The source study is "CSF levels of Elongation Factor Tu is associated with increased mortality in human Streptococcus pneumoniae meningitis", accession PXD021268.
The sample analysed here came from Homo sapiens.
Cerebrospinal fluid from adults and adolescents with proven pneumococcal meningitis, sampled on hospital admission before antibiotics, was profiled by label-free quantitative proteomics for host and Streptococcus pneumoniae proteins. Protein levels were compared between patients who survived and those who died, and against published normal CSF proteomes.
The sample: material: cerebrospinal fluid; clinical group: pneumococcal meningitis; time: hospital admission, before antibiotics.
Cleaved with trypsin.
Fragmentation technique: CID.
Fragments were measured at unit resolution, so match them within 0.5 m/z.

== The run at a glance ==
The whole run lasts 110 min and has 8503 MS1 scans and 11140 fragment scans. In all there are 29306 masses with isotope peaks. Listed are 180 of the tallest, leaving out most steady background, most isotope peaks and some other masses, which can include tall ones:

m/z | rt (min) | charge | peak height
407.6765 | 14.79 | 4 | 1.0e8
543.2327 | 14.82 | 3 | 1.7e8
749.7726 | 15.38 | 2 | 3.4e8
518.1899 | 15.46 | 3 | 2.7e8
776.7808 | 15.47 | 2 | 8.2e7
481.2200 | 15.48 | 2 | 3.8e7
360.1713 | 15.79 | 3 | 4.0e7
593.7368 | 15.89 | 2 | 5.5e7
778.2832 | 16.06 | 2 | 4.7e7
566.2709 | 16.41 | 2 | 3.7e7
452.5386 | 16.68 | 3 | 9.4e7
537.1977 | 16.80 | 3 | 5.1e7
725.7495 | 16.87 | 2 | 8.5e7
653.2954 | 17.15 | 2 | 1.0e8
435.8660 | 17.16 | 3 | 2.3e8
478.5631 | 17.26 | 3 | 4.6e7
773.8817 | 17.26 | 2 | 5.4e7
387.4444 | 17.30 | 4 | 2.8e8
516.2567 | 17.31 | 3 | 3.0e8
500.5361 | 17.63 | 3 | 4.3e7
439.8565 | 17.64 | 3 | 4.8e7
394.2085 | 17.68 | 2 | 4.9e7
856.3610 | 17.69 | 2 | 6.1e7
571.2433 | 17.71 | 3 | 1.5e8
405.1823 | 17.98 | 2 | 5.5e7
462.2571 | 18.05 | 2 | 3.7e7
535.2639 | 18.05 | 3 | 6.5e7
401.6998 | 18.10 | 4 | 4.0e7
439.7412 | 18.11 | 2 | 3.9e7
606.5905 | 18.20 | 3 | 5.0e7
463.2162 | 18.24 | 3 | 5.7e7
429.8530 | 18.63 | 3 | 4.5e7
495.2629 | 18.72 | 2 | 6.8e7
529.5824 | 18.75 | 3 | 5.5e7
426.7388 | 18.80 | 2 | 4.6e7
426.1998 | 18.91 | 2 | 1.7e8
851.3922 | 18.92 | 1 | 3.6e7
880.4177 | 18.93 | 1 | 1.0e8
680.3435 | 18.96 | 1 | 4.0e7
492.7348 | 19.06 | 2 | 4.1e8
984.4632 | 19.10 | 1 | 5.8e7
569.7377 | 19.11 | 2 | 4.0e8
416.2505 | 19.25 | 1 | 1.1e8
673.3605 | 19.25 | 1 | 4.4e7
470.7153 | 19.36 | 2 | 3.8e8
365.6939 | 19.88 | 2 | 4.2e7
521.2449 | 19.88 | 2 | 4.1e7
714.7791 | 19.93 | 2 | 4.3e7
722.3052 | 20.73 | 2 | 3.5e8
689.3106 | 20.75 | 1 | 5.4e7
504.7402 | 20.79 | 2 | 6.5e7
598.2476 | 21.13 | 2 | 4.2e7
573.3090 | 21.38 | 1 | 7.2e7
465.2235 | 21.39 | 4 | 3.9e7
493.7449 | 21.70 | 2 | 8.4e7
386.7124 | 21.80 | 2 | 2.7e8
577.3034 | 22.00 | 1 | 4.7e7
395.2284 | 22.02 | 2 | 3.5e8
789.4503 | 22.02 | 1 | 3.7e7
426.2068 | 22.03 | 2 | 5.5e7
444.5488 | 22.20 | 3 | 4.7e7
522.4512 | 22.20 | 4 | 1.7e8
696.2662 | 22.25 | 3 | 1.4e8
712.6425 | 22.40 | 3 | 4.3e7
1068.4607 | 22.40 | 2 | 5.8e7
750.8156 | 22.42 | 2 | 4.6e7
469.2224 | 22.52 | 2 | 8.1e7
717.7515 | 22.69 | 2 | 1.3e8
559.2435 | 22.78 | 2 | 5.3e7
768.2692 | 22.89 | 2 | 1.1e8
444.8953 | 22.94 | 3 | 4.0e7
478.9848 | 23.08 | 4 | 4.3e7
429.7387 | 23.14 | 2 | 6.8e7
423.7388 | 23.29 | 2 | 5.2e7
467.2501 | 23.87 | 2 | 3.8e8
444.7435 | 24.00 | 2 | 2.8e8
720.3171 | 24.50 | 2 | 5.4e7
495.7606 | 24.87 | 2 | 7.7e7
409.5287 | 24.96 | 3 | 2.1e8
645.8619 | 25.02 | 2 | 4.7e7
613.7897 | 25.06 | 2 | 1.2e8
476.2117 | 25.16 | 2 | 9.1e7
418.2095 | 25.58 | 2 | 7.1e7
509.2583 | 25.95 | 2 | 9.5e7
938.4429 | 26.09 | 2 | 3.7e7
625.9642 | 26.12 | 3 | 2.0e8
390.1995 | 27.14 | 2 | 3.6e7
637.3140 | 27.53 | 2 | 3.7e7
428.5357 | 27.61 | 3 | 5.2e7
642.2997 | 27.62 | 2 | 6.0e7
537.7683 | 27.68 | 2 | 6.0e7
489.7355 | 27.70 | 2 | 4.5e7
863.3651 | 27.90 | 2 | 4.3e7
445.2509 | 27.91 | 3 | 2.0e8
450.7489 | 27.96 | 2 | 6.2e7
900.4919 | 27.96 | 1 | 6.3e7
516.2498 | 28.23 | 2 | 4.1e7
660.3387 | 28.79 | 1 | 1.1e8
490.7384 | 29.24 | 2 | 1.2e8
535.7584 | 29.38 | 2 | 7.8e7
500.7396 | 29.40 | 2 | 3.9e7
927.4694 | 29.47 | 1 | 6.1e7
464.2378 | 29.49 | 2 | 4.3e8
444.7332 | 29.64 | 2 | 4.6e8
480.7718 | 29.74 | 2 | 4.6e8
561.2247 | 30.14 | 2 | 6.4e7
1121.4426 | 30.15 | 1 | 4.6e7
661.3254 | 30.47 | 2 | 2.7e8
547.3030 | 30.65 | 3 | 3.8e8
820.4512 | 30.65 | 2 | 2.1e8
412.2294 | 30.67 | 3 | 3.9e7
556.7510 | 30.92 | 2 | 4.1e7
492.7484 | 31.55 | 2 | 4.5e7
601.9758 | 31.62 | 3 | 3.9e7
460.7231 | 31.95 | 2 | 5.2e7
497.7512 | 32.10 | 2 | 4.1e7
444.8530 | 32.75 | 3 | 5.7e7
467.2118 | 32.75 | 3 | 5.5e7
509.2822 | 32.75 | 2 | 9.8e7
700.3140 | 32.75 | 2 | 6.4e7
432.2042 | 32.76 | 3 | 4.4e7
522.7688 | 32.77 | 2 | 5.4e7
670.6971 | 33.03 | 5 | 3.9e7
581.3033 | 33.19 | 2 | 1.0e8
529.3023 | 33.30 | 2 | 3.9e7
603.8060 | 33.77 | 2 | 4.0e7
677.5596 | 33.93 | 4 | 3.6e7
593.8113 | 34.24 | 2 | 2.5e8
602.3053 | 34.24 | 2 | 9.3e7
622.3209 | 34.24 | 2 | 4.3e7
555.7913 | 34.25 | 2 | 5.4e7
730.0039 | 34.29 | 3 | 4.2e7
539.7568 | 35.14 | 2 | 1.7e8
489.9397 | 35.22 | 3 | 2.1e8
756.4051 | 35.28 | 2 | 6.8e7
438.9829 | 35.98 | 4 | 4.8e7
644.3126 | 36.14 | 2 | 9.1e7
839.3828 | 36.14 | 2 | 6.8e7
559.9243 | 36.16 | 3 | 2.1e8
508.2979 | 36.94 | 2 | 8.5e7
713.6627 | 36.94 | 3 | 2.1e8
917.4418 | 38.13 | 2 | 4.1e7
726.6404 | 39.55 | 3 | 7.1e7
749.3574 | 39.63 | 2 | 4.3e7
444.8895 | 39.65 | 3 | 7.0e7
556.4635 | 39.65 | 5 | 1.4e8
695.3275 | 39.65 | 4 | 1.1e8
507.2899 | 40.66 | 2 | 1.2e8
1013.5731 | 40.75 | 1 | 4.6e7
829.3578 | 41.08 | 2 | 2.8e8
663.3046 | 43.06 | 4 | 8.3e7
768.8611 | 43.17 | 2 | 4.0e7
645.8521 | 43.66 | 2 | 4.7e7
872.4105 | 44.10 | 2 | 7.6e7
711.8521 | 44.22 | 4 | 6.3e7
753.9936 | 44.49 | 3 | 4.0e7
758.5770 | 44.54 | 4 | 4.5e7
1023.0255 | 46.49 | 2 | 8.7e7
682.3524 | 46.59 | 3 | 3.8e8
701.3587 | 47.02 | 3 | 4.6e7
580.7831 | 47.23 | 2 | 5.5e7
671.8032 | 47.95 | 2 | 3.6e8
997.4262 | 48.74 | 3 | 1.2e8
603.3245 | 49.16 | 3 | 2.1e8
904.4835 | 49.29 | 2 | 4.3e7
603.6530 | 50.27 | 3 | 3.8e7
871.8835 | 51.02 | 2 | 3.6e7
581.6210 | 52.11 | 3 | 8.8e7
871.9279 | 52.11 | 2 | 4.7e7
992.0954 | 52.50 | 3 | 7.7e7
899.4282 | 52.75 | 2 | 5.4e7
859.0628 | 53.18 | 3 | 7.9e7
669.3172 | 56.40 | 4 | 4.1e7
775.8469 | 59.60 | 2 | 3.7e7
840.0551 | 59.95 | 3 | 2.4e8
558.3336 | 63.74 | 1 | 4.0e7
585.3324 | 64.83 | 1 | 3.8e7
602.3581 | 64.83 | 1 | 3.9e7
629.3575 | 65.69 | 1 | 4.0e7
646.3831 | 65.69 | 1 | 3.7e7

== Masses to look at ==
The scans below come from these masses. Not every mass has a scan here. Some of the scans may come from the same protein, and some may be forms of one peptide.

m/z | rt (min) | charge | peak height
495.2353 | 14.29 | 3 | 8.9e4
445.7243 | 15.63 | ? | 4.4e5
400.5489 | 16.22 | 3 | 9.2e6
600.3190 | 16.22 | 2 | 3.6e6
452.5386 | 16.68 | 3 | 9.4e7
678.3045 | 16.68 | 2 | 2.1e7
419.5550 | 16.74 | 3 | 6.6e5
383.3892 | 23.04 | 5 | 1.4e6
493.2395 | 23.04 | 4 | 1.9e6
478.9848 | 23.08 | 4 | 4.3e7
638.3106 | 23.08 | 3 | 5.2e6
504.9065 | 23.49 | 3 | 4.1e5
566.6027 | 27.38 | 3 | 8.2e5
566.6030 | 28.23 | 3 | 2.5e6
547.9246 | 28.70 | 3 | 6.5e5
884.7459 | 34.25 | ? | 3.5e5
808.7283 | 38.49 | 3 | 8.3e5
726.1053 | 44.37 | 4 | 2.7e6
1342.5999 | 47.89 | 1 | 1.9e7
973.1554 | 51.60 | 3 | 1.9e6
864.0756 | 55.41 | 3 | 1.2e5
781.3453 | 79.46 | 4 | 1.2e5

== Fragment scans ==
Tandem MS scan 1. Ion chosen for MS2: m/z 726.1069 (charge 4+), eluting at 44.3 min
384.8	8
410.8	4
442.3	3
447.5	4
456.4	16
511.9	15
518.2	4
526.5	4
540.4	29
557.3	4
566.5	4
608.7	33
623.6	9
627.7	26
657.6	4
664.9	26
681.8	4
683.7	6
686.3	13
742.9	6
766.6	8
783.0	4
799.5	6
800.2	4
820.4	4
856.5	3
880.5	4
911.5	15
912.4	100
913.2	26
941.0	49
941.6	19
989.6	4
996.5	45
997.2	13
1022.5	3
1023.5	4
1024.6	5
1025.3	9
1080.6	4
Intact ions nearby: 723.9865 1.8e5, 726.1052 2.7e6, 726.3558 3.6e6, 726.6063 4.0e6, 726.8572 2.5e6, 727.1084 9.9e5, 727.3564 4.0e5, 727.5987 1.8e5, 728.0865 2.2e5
Sequences that fit:
1. RC[Carbamidomethyl]SQDC[Carbamidomethyl]GTGGPSTLQYRLLPLPLGVR, probability 0.35
Source protein: Hemicentin-2 (HMCN2, Q8NDA2), if the peptide is right
Ion assignments: y16(2+) = 912.4 | y16(3+) = 608.7 | y17(2+) = 941.0 | y17(3+) = 627.7 | b9 = 1022.5 | b9(2+) = 511.9 | b10(2+) = 540.4

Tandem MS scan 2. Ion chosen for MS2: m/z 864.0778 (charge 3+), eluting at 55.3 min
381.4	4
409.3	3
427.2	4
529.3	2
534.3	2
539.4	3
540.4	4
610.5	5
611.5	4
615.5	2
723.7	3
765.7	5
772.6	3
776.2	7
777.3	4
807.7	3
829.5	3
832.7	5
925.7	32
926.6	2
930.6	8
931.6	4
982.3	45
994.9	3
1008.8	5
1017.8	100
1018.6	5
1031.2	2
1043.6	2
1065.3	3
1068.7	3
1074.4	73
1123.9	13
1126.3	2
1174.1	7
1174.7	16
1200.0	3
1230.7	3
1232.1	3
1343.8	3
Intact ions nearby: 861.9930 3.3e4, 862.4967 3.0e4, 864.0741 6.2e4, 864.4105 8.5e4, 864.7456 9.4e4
Sequences that fit:
1. QDTVIALDALSAYWIASHTTEER, probability 0.99
Source protein: Complement C4-B (C4B, P0C0L5) (or a close relative)
Ion assignments: y4 = 534.3 | y8 = 930.6 | y9 = 1043.6 | y10(2+) = 615.5 | y13(2+) = 776.2 | y14(2+) = 832.7 | y16(2+) = 925.7 | y17(2+) = 982.3 | y18(2+) = 1017.8 | y19(2+) = 1074.4 | y20(2+) = 1123.9 | y21(2+) = 1174.1 | b4-NH3 = 427.2 | b5-H2O = 539.4 | a5 = 529.3 | y8 iso1 = 931.6

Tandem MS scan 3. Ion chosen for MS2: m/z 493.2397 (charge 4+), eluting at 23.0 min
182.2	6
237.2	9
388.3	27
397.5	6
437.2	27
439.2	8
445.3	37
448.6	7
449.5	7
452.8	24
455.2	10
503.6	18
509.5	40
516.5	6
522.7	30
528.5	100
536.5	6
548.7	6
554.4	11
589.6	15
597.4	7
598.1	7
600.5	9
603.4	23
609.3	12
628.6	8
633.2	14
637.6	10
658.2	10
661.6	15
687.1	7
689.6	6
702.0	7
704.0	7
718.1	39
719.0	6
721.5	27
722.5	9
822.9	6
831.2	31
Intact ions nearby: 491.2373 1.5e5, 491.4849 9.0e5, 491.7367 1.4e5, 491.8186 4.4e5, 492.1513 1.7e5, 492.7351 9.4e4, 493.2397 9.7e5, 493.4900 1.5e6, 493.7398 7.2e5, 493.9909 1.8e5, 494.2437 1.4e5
Sequences that fit:
1. [Carbamidomethyl]-SGKDPNHFRPAGLPEKY, probability 0.40
2. SGKDPNH[Carbamidomethyl]FRPAGLPEKY, probability 0.20
3. SGKD[Carbamidomethyl]PNHFRPAGLPEKY, probability 0.05
4. SGK[Carbamidomethyl]DPNHFRPAGLPEKY, probability 0.05
The peaks do not settle the modification site.
Source protein: Serum amyloid A-1 protein (SAA1, P0DJI8), if the peptide is right
Ion assignments (best match): y1 = 182.2 | y3 = 439.2 | y4 = 536.5 | y10(2+) = 589.6 | y11(2+) = 658.2 | y13(3+) = 509.5 | y16(3+) = 609.3 | b4 = 445.3 | b7(2+) = 397.5 | b9(2+) = 548.7 | b11(2+) = 633.2 | b12(2+) = 661.6 | b13(2+) = 718.1 | b15(2+) = 831.2 | b15(3+) = 554.4

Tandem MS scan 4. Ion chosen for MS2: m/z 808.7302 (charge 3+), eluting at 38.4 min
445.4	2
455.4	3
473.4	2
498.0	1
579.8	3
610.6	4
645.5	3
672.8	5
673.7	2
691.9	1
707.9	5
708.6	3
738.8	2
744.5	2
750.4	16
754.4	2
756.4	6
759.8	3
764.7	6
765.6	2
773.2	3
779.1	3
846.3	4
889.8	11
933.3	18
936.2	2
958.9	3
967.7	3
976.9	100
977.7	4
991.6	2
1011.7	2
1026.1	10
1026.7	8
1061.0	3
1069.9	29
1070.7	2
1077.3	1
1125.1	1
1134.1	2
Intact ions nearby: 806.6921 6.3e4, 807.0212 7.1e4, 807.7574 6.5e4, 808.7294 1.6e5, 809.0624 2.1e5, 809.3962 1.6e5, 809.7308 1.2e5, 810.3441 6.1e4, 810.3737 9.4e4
Sequences that fit:
1. ASQSVSSSYLAWYQQKPGLAPR, probability 0.99
Source protein: Immunoglobulin kappa variable 3D-20 (IGKV3D-20, A0A0C4DH25)
Ion assignments: y6 = 610.6 | y13(2+) = 764.7 | y15(2+) = 889.8 | y16(2+) = 933.3 | y17(2+) = 976.9 | y18(2+) = 1026.1 | y19(2+) = 1069.9 | y20-H2O(3+) or y20-NH3(3+) = 750.4

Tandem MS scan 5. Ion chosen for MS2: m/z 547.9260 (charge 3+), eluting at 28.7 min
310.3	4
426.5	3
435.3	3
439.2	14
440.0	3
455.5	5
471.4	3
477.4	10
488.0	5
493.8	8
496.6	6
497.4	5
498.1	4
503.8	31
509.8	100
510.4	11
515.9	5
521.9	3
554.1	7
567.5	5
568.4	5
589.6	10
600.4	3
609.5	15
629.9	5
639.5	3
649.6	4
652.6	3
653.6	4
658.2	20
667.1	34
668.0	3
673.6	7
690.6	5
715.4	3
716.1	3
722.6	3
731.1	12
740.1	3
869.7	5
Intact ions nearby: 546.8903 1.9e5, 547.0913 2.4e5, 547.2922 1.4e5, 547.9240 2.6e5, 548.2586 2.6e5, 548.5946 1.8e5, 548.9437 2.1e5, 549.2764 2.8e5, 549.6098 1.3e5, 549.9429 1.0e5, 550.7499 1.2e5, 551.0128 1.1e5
Sequences that fit:
1. DPN[Deamidated]HFRPAGLPEKY, probability 0.85
Source protein: Serum amyloid A-1 protein (SAA1, P0DJI8) (or a close relative)
Ion assignments: y3 = 439.2 | y9(2+) = 515.9 | y10(2+) = 589.6 | y12(2+) = 715.4 | y12(3+) = 477.4 | y13(3+) = 509.8 | b12(2+) = 667.1 | b13(2+) = 731.1 | y13-H2O(3+) = 503.8 | y11(2+) or b12-H2O(2+) = 658.2

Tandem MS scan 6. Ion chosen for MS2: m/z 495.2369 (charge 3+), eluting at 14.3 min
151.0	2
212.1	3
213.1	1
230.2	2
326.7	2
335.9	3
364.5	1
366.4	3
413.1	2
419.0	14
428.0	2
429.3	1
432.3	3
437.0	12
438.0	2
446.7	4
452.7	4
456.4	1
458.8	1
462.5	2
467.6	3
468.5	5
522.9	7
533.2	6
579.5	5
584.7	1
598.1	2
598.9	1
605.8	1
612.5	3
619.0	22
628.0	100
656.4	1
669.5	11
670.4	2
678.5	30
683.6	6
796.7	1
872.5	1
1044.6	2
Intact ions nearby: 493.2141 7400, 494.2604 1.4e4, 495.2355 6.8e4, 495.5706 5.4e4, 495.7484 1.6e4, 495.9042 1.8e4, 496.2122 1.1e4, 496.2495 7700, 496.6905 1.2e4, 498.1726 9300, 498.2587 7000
Sequences that fit:
1. KTPLGDTTHTC[Carbamidomethyl]PR, probability 0.99
Source protein: Immunoglobulin heavy constant gamma 3 (IGHG3, P01860)
Ion assignments: y3 = 432.3 | y4 = 533.2 | y5(2+) = 335.9 | y7 = 872.5 | y7(2+) = 437.0 | y9 = 1044.6 | y9(2+) = 522.9 | y10(2+) = 579.5 | y11(2+) = 628.0 | y11(3+) = 419.0 | y12(2+) = 678.5 | y12(3+) = 452.7 | b2 = 230.2 | b6 = 612.5 | y7-H2O(2+) = 428.0 | y11-H2O(2+) = 619.0 | y12-H2O(2+) = 669.5 | b2-H2O = 212.1

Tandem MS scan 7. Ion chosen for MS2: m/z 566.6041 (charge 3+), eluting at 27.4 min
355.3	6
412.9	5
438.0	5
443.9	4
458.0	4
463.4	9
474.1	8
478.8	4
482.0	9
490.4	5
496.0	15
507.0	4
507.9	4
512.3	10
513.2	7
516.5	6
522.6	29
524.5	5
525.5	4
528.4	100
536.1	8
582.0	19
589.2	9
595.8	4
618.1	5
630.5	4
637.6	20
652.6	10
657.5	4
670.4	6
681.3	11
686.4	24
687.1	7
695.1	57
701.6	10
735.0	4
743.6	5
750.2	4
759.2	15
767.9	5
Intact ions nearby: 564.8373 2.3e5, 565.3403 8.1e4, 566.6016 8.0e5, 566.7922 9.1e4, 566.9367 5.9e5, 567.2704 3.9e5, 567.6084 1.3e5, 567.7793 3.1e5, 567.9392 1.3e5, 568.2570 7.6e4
Relative to scan 5, the neutral mass is about 56.03 Da heavier. Recurring here: that scan's y10(2+). Moved by the same mass, divided by the ion's charge: scan 5's b12(2+) to 695.1, b13(2+) to 759.2, y12(2+) to 743.6, y12(3+) to 496.0, y13(3+) to 528.4.
Sequences that fit:
1. DPNH[Carbamidomethyl]FRPAGLPEKY, probability 0.65
Source protein: Serum amyloid A-1 protein (SAA1, P0DJI8) (or a close relative), if the peptide is right
Ion assignments: y10(2+) = 589.2 | y12(2+) = 743.6 | y12(3+) = 496.0 | y13(3+) = 528.4 | b10(2+) = 582.0 | b11(2+) = 630.5 | b12(2+) = 695.1 | b13(2+) = 759.2

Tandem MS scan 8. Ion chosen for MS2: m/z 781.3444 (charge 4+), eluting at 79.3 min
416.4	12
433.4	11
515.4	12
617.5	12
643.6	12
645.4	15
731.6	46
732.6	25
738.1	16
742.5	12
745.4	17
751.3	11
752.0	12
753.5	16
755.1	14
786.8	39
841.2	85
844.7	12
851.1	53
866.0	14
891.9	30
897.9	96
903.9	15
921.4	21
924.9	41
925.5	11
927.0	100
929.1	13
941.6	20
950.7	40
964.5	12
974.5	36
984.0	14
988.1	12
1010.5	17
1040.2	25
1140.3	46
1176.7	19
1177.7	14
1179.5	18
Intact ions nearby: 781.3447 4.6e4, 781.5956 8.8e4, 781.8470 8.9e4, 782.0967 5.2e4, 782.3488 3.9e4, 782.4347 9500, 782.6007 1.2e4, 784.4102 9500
Sequences that fit: unidentified

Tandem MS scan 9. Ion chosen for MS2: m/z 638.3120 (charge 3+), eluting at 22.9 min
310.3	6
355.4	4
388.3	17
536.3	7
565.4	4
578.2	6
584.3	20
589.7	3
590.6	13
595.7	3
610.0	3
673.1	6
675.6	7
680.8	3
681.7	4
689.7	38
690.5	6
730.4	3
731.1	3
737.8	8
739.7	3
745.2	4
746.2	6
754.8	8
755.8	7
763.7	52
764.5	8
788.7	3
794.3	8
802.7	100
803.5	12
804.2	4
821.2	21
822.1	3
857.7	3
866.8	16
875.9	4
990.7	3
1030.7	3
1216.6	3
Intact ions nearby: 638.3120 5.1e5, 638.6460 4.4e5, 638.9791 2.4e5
Against scan 5, the neutral mass is about 271.16 Da heavier. Shared peaks include that scan's y10(2+). Shifted by that mass, divided by the ion's charge: that scan's b12(2+) to 802.7 (b15(2+) here), b13(2+) to 866.8 (b16(2+) here).
Sequences that fit:
1. SGKDPNHFRPAGLPEKY, probability 0.98
Source protein: Serum amyloid A-1 protein (SAA1, P0DJI8)
Ion assignments: y2 = 310.3 | y4 = 536.3 | y9 = 1030.7 | y10(2+) = 589.7 | y13(2+) = 763.7 | y14(2+) = 821.2 | y15(3+) = 590.6 | b4 = 388.3 | b13(2+) = 689.7 | b14(2+) = 737.8 | b15(2+) = 802.7 | b16(2+) = 866.8 | b15-NH3(2+) = 794.3

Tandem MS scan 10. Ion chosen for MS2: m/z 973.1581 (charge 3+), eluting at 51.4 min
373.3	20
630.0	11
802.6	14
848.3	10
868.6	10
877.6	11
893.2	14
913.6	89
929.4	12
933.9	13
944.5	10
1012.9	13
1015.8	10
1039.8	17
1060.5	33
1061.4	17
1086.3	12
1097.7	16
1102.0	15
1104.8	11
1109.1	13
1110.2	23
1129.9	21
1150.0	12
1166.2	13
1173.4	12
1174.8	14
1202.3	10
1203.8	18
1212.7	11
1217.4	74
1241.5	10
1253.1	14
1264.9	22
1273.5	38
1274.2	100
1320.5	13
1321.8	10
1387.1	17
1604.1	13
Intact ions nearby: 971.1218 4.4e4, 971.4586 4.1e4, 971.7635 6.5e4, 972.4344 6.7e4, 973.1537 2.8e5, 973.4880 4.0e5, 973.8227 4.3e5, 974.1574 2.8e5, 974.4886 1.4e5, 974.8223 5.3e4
Sequences that fit: no confident match

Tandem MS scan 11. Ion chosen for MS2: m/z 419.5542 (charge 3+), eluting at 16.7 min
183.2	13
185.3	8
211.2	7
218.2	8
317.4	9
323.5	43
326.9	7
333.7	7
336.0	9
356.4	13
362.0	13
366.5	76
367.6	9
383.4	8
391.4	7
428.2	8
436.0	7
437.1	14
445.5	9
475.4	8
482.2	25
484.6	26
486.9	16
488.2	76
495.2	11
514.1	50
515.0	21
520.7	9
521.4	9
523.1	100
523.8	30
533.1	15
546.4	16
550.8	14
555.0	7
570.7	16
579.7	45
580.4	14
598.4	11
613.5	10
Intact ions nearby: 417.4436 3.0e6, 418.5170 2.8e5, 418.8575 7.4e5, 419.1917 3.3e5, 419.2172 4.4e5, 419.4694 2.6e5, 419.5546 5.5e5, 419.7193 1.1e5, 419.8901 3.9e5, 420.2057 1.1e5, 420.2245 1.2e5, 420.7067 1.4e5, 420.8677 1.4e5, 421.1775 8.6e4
Sequences that fit:
1. [Carbamidomethyl]-VKSPELQAEAK, probability 0.25
Source protein: Apolipoprotein A-II (APOA2, P02652), if the peptide is right
Ion assignments: y2 = 218.2 | y5 = 546.4 | y9(2+) = 486.9 | y10(2+) = 550.8 | b5 = 598.4 | b6(2+) = 356.4 | b9(2+) = 520.7 | b5-H2O = 580.4

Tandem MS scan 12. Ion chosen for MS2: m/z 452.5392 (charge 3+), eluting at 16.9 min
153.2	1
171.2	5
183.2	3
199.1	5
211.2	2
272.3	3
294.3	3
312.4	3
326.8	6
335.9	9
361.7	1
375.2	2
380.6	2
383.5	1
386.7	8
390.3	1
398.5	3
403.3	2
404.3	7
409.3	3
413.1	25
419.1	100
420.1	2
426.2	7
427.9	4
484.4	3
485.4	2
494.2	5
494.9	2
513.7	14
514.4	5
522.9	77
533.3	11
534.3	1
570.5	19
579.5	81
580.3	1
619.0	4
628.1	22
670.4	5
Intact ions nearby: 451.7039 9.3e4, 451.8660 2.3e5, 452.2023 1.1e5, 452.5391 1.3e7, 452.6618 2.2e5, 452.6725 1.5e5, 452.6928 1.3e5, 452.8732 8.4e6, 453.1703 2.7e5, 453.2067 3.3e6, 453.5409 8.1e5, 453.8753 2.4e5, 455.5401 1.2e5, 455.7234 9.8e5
Compared with scan 6, the neutral mass is about 128.09 Da lighter. The peaks in common include scan 6's y4, y5(2+), y9(2+), y10(2+), y11(2+) and y11(3+). Moved by the same mass: that scan's b6 to 484.4 (b5 here).
Sequences that fit:
1. TPLGDTTHTC[Carbamidomethyl]PR, probability 0.99
Source protein: Immunoglobulin heavy constant gamma 3 (IGHG3, P01860)
Ion assignments: y2 = 272.3 | y4 = 533.3 | y5 = 670.4 | y5(2+) = 335.9 | y9(2+) = 522.9 | y10(2+) = 579.5 | y11(2+) = 628.1 | y11(3+) = 419.1 | b2 = 199.1 | b3 = 312.4 | b5 = 484.4 | y9-H2O(2+) = 513.7 | y10-H2O(2+) = 570.5 | b3-H2O = 294.3 | a2 = 171.2 | y4 iso1 = 534.3

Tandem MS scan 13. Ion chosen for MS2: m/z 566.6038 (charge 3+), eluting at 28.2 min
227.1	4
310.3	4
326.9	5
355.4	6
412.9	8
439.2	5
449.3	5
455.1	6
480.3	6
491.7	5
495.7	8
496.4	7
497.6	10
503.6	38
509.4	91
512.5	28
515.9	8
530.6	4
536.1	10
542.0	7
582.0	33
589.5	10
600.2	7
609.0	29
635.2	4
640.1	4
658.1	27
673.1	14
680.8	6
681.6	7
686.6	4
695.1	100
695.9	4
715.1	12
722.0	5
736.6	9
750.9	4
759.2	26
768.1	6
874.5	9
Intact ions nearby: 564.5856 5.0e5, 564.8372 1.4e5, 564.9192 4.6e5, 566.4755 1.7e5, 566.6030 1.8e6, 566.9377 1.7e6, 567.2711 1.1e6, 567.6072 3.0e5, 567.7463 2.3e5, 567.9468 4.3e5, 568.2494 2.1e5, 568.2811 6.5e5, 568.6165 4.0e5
Relative to scan 5, the neutral mass is about 56.03 Da heavier. Shared peaks include scan 5's y3, y9(2+), y10(2+), y12(2+) and y13(3+). Moved by the same mass, divided by the ion's charge: scan 5's b12(2+) to 695.1, b13(2+) to 759.2.
Sequences that fit:
1. [Carbamidomethyl]-DPNHFRPAGLPEKY, probability 0.50
2. D[Carbamidomethyl]PNHFRPAGLPEKY, probability 0.10
3. DPNH[Carbamidomethyl]FRPAGLPEKY, probability 0.05
The peaks do not settle the modification site.
Source protein: Serum amyloid A-1 protein (SAA1, P0DJI8) (or a close relative), if the peptide is right
Ion assignments (best match): y2 = 310.3 | y3 = 439.2 | y4 = 536.1 | y8 = 874.5 | y9(2+) = 515.9 | y10(2+) = 589.5 | y11(2+) = 658.1 | y12(2+) = 715.1 | y13(3+) = 509.4 | b6(2+) = 412.9 | b10(2+) = 582.0 | b12(2+) = 695.1 | b13(2+) = 759.2

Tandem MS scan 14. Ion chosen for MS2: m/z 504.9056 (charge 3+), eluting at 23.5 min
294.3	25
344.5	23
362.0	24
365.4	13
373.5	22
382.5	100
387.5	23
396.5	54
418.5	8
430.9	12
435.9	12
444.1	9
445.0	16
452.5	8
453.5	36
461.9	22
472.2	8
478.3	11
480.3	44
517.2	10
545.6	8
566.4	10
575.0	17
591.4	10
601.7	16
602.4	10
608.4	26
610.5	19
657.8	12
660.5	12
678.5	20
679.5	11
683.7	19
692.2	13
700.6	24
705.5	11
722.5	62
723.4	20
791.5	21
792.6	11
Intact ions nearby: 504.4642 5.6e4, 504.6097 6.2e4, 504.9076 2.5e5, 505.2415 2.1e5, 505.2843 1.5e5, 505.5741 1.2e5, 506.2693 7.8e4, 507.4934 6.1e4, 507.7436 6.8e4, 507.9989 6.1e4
Sequences that fit:
1. LGH[Carbamidomethyl]PDTLNQGEFK, probability 0.40
2. [Carbamidomethyl]-LGHPDTLNQGEFK, probability 0.30
The peaks do not settle the modification site.
Source protein: Protein S100-A9 (S100A9, P06702), if the peptide is right
Ion assignments (best match): y2 = 294.3 | y4 = 480.3 | y5 = 608.4 | y6 = 722.5 | y6(2+) = 362.0 | y7(2+) = 418.5 | y10(2+) = 575.0 | y12(2+) = 700.6 | b3 = 365.4 | b6 = 678.5 | b7 = 791.5 | b7(2+) = 396.5 | b8(2+) = 453.5 | b11(2+) = 610.5 | y5-NH3 = 591.4 | b6-H2O = 660.5 | b7-H2O(2+) = 387.5 | b6 iso1 = 679.5 | y6 iso1 = 723.4 | b7 iso1 = 792.6

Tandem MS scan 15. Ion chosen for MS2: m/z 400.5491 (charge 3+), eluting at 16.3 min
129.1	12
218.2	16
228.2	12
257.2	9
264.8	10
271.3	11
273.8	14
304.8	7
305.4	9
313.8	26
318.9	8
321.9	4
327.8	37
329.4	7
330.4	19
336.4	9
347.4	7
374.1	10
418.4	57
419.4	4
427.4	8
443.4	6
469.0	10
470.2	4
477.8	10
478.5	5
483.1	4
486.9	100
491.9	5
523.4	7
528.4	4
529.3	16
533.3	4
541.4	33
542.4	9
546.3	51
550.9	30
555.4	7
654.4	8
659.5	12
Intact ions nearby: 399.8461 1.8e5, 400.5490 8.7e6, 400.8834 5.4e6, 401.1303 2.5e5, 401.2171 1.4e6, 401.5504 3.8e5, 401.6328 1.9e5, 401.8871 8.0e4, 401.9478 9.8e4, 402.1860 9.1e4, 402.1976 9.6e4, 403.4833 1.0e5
Sequences that fit:
1. VKSPELQAEAK, probability 0.99
Source protein: Apolipoprotein A-II (APOA2, P02652)
Ion assignments: y2 = 218.2 | y3 = 347.4 | y4 = 418.4 | y5 = 546.3 | y5(2+) = 273.8 | y6 = 659.5 | y6(2+) = 330.4 | y8(2+) = 443.4 | y9(2+) = 486.9 | y10(2+) = 550.9 | b2 = 228.2 | b5 = 541.4 | b5(2+) = 271.3 | b6 = 654.4 | b6(2+) = 327.8 | b8(2+) = 427.4 | b9(2+) = 491.9 | y1-H2O = 129.1 | y5-NH3 = 529.3 | y5-H2O(2+) = 264.8 | y9-H2O(2+) = 477.8 | b5-H2O = 523.4 | y4 iso1 = 419.4 | b5 iso1 = 542.4

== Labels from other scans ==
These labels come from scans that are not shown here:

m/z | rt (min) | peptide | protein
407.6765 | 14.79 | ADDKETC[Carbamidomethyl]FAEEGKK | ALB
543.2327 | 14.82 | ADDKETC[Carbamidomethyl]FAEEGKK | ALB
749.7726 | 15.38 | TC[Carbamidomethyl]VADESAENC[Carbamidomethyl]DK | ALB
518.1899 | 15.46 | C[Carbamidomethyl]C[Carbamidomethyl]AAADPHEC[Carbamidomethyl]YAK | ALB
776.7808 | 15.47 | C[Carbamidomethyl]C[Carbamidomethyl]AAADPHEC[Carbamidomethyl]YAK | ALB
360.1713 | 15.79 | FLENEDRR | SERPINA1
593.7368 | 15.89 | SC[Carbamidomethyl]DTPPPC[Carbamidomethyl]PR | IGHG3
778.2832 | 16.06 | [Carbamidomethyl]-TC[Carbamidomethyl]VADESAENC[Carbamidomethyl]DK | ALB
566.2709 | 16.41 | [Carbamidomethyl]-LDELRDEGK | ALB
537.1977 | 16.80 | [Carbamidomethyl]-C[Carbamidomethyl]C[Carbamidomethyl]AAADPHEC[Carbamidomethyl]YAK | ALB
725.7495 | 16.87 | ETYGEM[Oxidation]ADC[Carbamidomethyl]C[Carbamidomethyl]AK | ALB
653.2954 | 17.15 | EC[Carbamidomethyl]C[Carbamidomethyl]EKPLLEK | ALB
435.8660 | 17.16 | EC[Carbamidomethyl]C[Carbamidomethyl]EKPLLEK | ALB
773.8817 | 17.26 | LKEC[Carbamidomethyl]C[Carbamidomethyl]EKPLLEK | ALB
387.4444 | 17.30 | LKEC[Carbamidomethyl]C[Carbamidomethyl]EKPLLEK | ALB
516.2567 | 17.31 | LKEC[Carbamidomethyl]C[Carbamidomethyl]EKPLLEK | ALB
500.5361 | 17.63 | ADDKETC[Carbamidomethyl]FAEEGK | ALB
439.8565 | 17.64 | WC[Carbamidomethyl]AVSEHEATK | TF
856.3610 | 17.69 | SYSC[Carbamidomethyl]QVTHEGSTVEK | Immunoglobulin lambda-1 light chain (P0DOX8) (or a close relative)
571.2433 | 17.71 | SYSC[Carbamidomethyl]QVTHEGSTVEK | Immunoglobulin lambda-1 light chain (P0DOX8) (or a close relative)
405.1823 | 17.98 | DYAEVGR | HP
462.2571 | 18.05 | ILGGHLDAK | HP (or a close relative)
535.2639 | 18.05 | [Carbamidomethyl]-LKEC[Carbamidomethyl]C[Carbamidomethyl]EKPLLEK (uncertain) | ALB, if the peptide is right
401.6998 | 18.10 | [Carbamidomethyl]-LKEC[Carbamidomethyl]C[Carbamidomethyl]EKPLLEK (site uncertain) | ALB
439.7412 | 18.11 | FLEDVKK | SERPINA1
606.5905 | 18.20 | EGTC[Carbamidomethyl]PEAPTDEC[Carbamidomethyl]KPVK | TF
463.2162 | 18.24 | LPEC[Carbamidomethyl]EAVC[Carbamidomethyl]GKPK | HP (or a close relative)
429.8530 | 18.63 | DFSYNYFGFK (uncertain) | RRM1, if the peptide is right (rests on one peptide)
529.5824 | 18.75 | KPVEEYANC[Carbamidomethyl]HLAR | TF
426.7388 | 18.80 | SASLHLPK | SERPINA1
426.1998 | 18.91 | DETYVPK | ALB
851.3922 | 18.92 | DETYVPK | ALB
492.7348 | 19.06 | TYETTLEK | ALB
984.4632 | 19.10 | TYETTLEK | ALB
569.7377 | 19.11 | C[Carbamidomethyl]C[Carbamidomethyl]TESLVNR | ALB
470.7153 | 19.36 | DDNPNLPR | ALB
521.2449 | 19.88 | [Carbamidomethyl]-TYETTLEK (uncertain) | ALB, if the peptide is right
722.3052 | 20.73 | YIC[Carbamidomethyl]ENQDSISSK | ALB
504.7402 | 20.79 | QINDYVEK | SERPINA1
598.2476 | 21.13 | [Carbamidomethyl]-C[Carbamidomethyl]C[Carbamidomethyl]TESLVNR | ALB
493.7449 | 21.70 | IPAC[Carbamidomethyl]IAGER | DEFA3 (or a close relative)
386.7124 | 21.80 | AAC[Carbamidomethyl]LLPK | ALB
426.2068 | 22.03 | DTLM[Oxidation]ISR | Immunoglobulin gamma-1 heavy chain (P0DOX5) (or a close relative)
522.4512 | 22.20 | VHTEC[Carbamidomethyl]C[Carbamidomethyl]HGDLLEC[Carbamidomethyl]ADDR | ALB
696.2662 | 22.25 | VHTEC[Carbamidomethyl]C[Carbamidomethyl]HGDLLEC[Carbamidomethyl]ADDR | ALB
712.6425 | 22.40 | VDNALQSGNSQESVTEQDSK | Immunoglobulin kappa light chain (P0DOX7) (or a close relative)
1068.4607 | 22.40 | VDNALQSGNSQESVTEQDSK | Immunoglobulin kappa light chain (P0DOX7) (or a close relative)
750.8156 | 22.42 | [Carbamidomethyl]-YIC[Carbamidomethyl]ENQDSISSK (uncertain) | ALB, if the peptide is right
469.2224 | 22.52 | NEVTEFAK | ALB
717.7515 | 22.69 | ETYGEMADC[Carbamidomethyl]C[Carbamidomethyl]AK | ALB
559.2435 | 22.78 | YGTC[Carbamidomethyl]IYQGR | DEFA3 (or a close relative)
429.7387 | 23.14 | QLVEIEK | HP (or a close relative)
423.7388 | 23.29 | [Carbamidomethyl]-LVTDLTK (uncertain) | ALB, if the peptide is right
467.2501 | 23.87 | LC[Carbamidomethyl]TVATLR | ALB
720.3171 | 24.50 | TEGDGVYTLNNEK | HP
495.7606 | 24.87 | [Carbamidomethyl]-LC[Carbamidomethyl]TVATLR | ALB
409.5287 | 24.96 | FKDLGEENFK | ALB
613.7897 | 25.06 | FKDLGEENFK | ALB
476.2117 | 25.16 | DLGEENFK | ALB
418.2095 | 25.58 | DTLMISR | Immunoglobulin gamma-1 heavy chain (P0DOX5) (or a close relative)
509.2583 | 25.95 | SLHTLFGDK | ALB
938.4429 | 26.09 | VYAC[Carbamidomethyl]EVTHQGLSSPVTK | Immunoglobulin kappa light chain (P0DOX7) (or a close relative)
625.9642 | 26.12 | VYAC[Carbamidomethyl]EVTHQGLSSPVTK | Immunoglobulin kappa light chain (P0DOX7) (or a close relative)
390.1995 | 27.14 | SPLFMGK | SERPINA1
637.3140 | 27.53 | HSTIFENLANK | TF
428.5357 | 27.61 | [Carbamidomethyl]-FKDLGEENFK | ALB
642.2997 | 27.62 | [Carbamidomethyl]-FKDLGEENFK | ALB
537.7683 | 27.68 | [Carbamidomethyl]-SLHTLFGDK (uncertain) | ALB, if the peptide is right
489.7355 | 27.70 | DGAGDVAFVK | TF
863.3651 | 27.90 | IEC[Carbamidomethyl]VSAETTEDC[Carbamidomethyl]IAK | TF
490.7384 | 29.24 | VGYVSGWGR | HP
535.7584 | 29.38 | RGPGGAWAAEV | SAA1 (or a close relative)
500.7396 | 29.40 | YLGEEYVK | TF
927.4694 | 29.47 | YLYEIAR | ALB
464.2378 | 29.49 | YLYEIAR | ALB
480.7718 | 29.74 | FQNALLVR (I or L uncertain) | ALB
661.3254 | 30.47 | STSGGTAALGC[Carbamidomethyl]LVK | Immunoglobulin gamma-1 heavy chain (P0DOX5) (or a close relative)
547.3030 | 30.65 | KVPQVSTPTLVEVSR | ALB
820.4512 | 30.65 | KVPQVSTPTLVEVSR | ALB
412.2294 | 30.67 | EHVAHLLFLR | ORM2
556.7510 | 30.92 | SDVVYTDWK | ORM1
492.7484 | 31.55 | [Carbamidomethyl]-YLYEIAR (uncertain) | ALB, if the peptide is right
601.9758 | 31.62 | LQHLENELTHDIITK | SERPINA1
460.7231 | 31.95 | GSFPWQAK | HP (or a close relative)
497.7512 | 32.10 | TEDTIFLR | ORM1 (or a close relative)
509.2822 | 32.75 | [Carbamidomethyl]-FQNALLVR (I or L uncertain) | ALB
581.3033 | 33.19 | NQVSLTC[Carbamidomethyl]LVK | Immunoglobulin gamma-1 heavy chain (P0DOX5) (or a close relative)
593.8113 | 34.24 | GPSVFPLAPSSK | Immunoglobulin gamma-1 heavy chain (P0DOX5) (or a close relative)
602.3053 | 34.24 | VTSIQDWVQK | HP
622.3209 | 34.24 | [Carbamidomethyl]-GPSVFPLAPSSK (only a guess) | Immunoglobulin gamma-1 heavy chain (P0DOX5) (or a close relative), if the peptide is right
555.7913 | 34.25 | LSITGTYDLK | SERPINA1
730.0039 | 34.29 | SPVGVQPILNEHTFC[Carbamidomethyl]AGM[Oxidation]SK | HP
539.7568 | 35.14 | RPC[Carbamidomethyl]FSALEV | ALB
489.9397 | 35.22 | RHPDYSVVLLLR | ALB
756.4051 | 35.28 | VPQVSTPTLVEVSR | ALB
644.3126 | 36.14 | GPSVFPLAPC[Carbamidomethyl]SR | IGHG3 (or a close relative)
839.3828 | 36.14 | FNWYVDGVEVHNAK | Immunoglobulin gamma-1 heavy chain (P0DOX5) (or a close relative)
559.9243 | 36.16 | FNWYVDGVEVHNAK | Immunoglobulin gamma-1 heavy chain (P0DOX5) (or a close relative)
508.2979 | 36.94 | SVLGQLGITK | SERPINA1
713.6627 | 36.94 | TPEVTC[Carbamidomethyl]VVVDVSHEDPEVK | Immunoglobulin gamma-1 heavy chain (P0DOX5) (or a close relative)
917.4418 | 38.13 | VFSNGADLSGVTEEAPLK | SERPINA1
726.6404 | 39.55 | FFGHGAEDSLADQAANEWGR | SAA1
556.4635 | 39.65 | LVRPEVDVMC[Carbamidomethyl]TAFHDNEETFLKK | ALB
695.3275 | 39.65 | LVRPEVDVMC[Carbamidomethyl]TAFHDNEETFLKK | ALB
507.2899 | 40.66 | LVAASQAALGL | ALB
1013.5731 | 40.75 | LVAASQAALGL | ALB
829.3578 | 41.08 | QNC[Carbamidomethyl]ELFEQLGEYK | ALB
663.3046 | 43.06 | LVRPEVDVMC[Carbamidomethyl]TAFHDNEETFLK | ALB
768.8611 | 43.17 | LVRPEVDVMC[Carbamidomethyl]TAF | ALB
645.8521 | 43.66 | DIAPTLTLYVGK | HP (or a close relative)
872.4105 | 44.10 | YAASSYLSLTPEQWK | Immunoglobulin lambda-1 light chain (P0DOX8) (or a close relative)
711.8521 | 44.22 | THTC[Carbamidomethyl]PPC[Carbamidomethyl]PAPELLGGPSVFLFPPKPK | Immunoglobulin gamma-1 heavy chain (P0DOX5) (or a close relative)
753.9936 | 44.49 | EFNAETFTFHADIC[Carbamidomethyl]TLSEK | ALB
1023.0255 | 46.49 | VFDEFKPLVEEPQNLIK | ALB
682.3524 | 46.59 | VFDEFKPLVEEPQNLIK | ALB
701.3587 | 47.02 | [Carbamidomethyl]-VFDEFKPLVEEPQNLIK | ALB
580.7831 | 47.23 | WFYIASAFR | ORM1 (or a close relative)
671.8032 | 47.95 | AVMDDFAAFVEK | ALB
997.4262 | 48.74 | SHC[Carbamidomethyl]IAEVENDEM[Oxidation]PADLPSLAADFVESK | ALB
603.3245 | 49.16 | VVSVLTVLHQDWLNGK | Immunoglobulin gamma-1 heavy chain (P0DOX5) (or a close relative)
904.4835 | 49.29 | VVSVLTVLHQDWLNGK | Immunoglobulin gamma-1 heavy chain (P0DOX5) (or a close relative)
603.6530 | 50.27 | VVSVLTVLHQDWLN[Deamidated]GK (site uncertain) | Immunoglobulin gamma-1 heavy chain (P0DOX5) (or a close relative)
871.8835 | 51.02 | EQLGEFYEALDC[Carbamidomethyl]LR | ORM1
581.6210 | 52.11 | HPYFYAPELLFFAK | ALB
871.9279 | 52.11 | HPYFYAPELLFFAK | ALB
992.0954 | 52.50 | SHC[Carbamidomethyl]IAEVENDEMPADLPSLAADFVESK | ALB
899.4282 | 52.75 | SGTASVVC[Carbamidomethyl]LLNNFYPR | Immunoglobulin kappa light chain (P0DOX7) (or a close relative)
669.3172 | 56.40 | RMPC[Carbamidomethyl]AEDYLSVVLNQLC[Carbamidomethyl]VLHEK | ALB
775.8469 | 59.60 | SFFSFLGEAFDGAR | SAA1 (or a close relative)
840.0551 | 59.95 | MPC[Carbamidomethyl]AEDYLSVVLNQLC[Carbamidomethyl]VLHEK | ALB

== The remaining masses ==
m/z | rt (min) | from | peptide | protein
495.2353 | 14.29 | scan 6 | KTPLGDTTHTC[Carbamidomethyl]PR | IGHG3
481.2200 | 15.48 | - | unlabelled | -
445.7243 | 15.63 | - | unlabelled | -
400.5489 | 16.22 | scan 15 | VKSPELQAEAK | APOA2
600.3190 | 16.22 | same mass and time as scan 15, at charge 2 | VKSPELQAEAK | APOA2
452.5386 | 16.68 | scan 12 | TPLGDTTHTC[Carbamidomethyl]PR | IGHG3
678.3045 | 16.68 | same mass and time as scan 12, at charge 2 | TPLGDTTHTC[Carbamidomethyl]PR | IGHG3
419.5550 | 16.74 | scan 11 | [Carbamidomethyl]-VKSPELQAEAK (only a guess) | APOA2, if the peptide is right
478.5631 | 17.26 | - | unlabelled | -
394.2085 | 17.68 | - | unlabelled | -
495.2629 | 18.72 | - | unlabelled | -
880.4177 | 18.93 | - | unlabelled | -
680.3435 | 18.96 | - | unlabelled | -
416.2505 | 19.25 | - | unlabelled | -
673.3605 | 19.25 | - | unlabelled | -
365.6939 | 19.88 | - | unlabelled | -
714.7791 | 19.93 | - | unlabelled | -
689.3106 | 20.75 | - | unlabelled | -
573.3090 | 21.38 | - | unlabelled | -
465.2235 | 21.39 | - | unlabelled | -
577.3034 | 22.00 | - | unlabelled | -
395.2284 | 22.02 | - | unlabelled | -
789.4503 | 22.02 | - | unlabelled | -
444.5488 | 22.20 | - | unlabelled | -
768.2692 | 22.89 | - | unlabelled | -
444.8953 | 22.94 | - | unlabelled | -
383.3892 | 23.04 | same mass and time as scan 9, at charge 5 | SGKDPNHFRPAGLPEKY | SAA1
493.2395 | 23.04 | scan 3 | [Carbamidomethyl]-SGKDPNHFRPAGLPEKY (only a guess) | SAA1, if the peptide is right
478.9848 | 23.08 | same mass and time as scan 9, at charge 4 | SGKDPNHFRPAGLPEKY | SAA1
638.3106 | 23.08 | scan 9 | SGKDPNHFRPAGLPEKY | SAA1
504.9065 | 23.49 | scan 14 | LGH[Carbamidomethyl]PDTLNQGEFK (only a guess) | S100A9, if the peptide is right
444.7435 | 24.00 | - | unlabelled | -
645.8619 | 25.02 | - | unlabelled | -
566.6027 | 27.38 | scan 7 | DPNH[Carbamidomethyl]FRPAGLPEKY (uncertain) | SAA1 (or a close relative), if the peptide is right
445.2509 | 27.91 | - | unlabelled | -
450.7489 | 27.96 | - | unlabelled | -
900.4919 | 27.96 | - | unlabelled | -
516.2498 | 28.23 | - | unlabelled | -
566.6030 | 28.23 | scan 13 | [Carbamidomethyl]-DPNHFRPAGLPEKY (uncertain) | SAA1 (or a close relative), if the peptide is right
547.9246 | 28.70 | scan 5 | DPN[Deamidated]HFRPAGLPEKY | SAA1 (or a close relative)
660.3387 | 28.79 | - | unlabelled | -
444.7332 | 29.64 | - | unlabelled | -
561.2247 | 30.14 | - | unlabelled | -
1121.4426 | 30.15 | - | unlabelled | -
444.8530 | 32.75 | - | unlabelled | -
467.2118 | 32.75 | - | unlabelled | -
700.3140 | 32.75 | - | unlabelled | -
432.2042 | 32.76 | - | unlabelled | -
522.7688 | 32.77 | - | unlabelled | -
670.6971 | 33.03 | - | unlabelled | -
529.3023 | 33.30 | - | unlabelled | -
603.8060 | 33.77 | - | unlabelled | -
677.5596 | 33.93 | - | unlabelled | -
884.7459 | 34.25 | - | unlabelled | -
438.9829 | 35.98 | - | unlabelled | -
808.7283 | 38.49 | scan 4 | ASQSVSSSYLAWYQQKPGLAPR | IGKV3D-20
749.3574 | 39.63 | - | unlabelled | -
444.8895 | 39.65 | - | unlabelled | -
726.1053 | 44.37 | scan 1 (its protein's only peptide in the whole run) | RC[Carbamidomethyl]SQDC[Carbamidomethyl]GTGGPSTLQYRLLPLPLGVR (only a guess) | HMCN2, if the peptide is right (rests on one peptide)
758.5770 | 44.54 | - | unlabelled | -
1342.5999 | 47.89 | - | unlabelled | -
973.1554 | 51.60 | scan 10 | unlabelled | -
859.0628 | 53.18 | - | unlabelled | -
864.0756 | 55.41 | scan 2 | QDTVIALDALSAYWIASHTTEER | C4B (or a close relative)
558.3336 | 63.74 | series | likely a PEG-type polymer or detergent, one of a series with steps of C2H4O | -
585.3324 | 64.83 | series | likely a PEG-type polymer or detergent, one of a series with steps of C2H4O | -
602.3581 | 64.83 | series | likely a PEG-type polymer or detergent, one of a series with steps of C2H4O | -
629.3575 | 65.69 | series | likely a PEG-type polymer or detergent, one of a series with steps of C2H4O | -
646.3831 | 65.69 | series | likely a PEG-type polymer or detergent, one of a series with steps of C2H4O | -
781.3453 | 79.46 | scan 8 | unlabelled | -

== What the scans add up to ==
- Scans 5 and 9: 2 peptides of Serum amyloid A-1 protein (SAA1, P0DJI8). These scans cover residues 106-122 of its 122 residues. 1 of the peptides could also come from a close relative. Scans 3, 7 and 13 may belong here too.
- Scans 6 and 12: 2 peptides of Immunoglobulin heavy constant gamma 3 (IGHG3, P01860). These scans cover residues 101-113 of its 446 residues.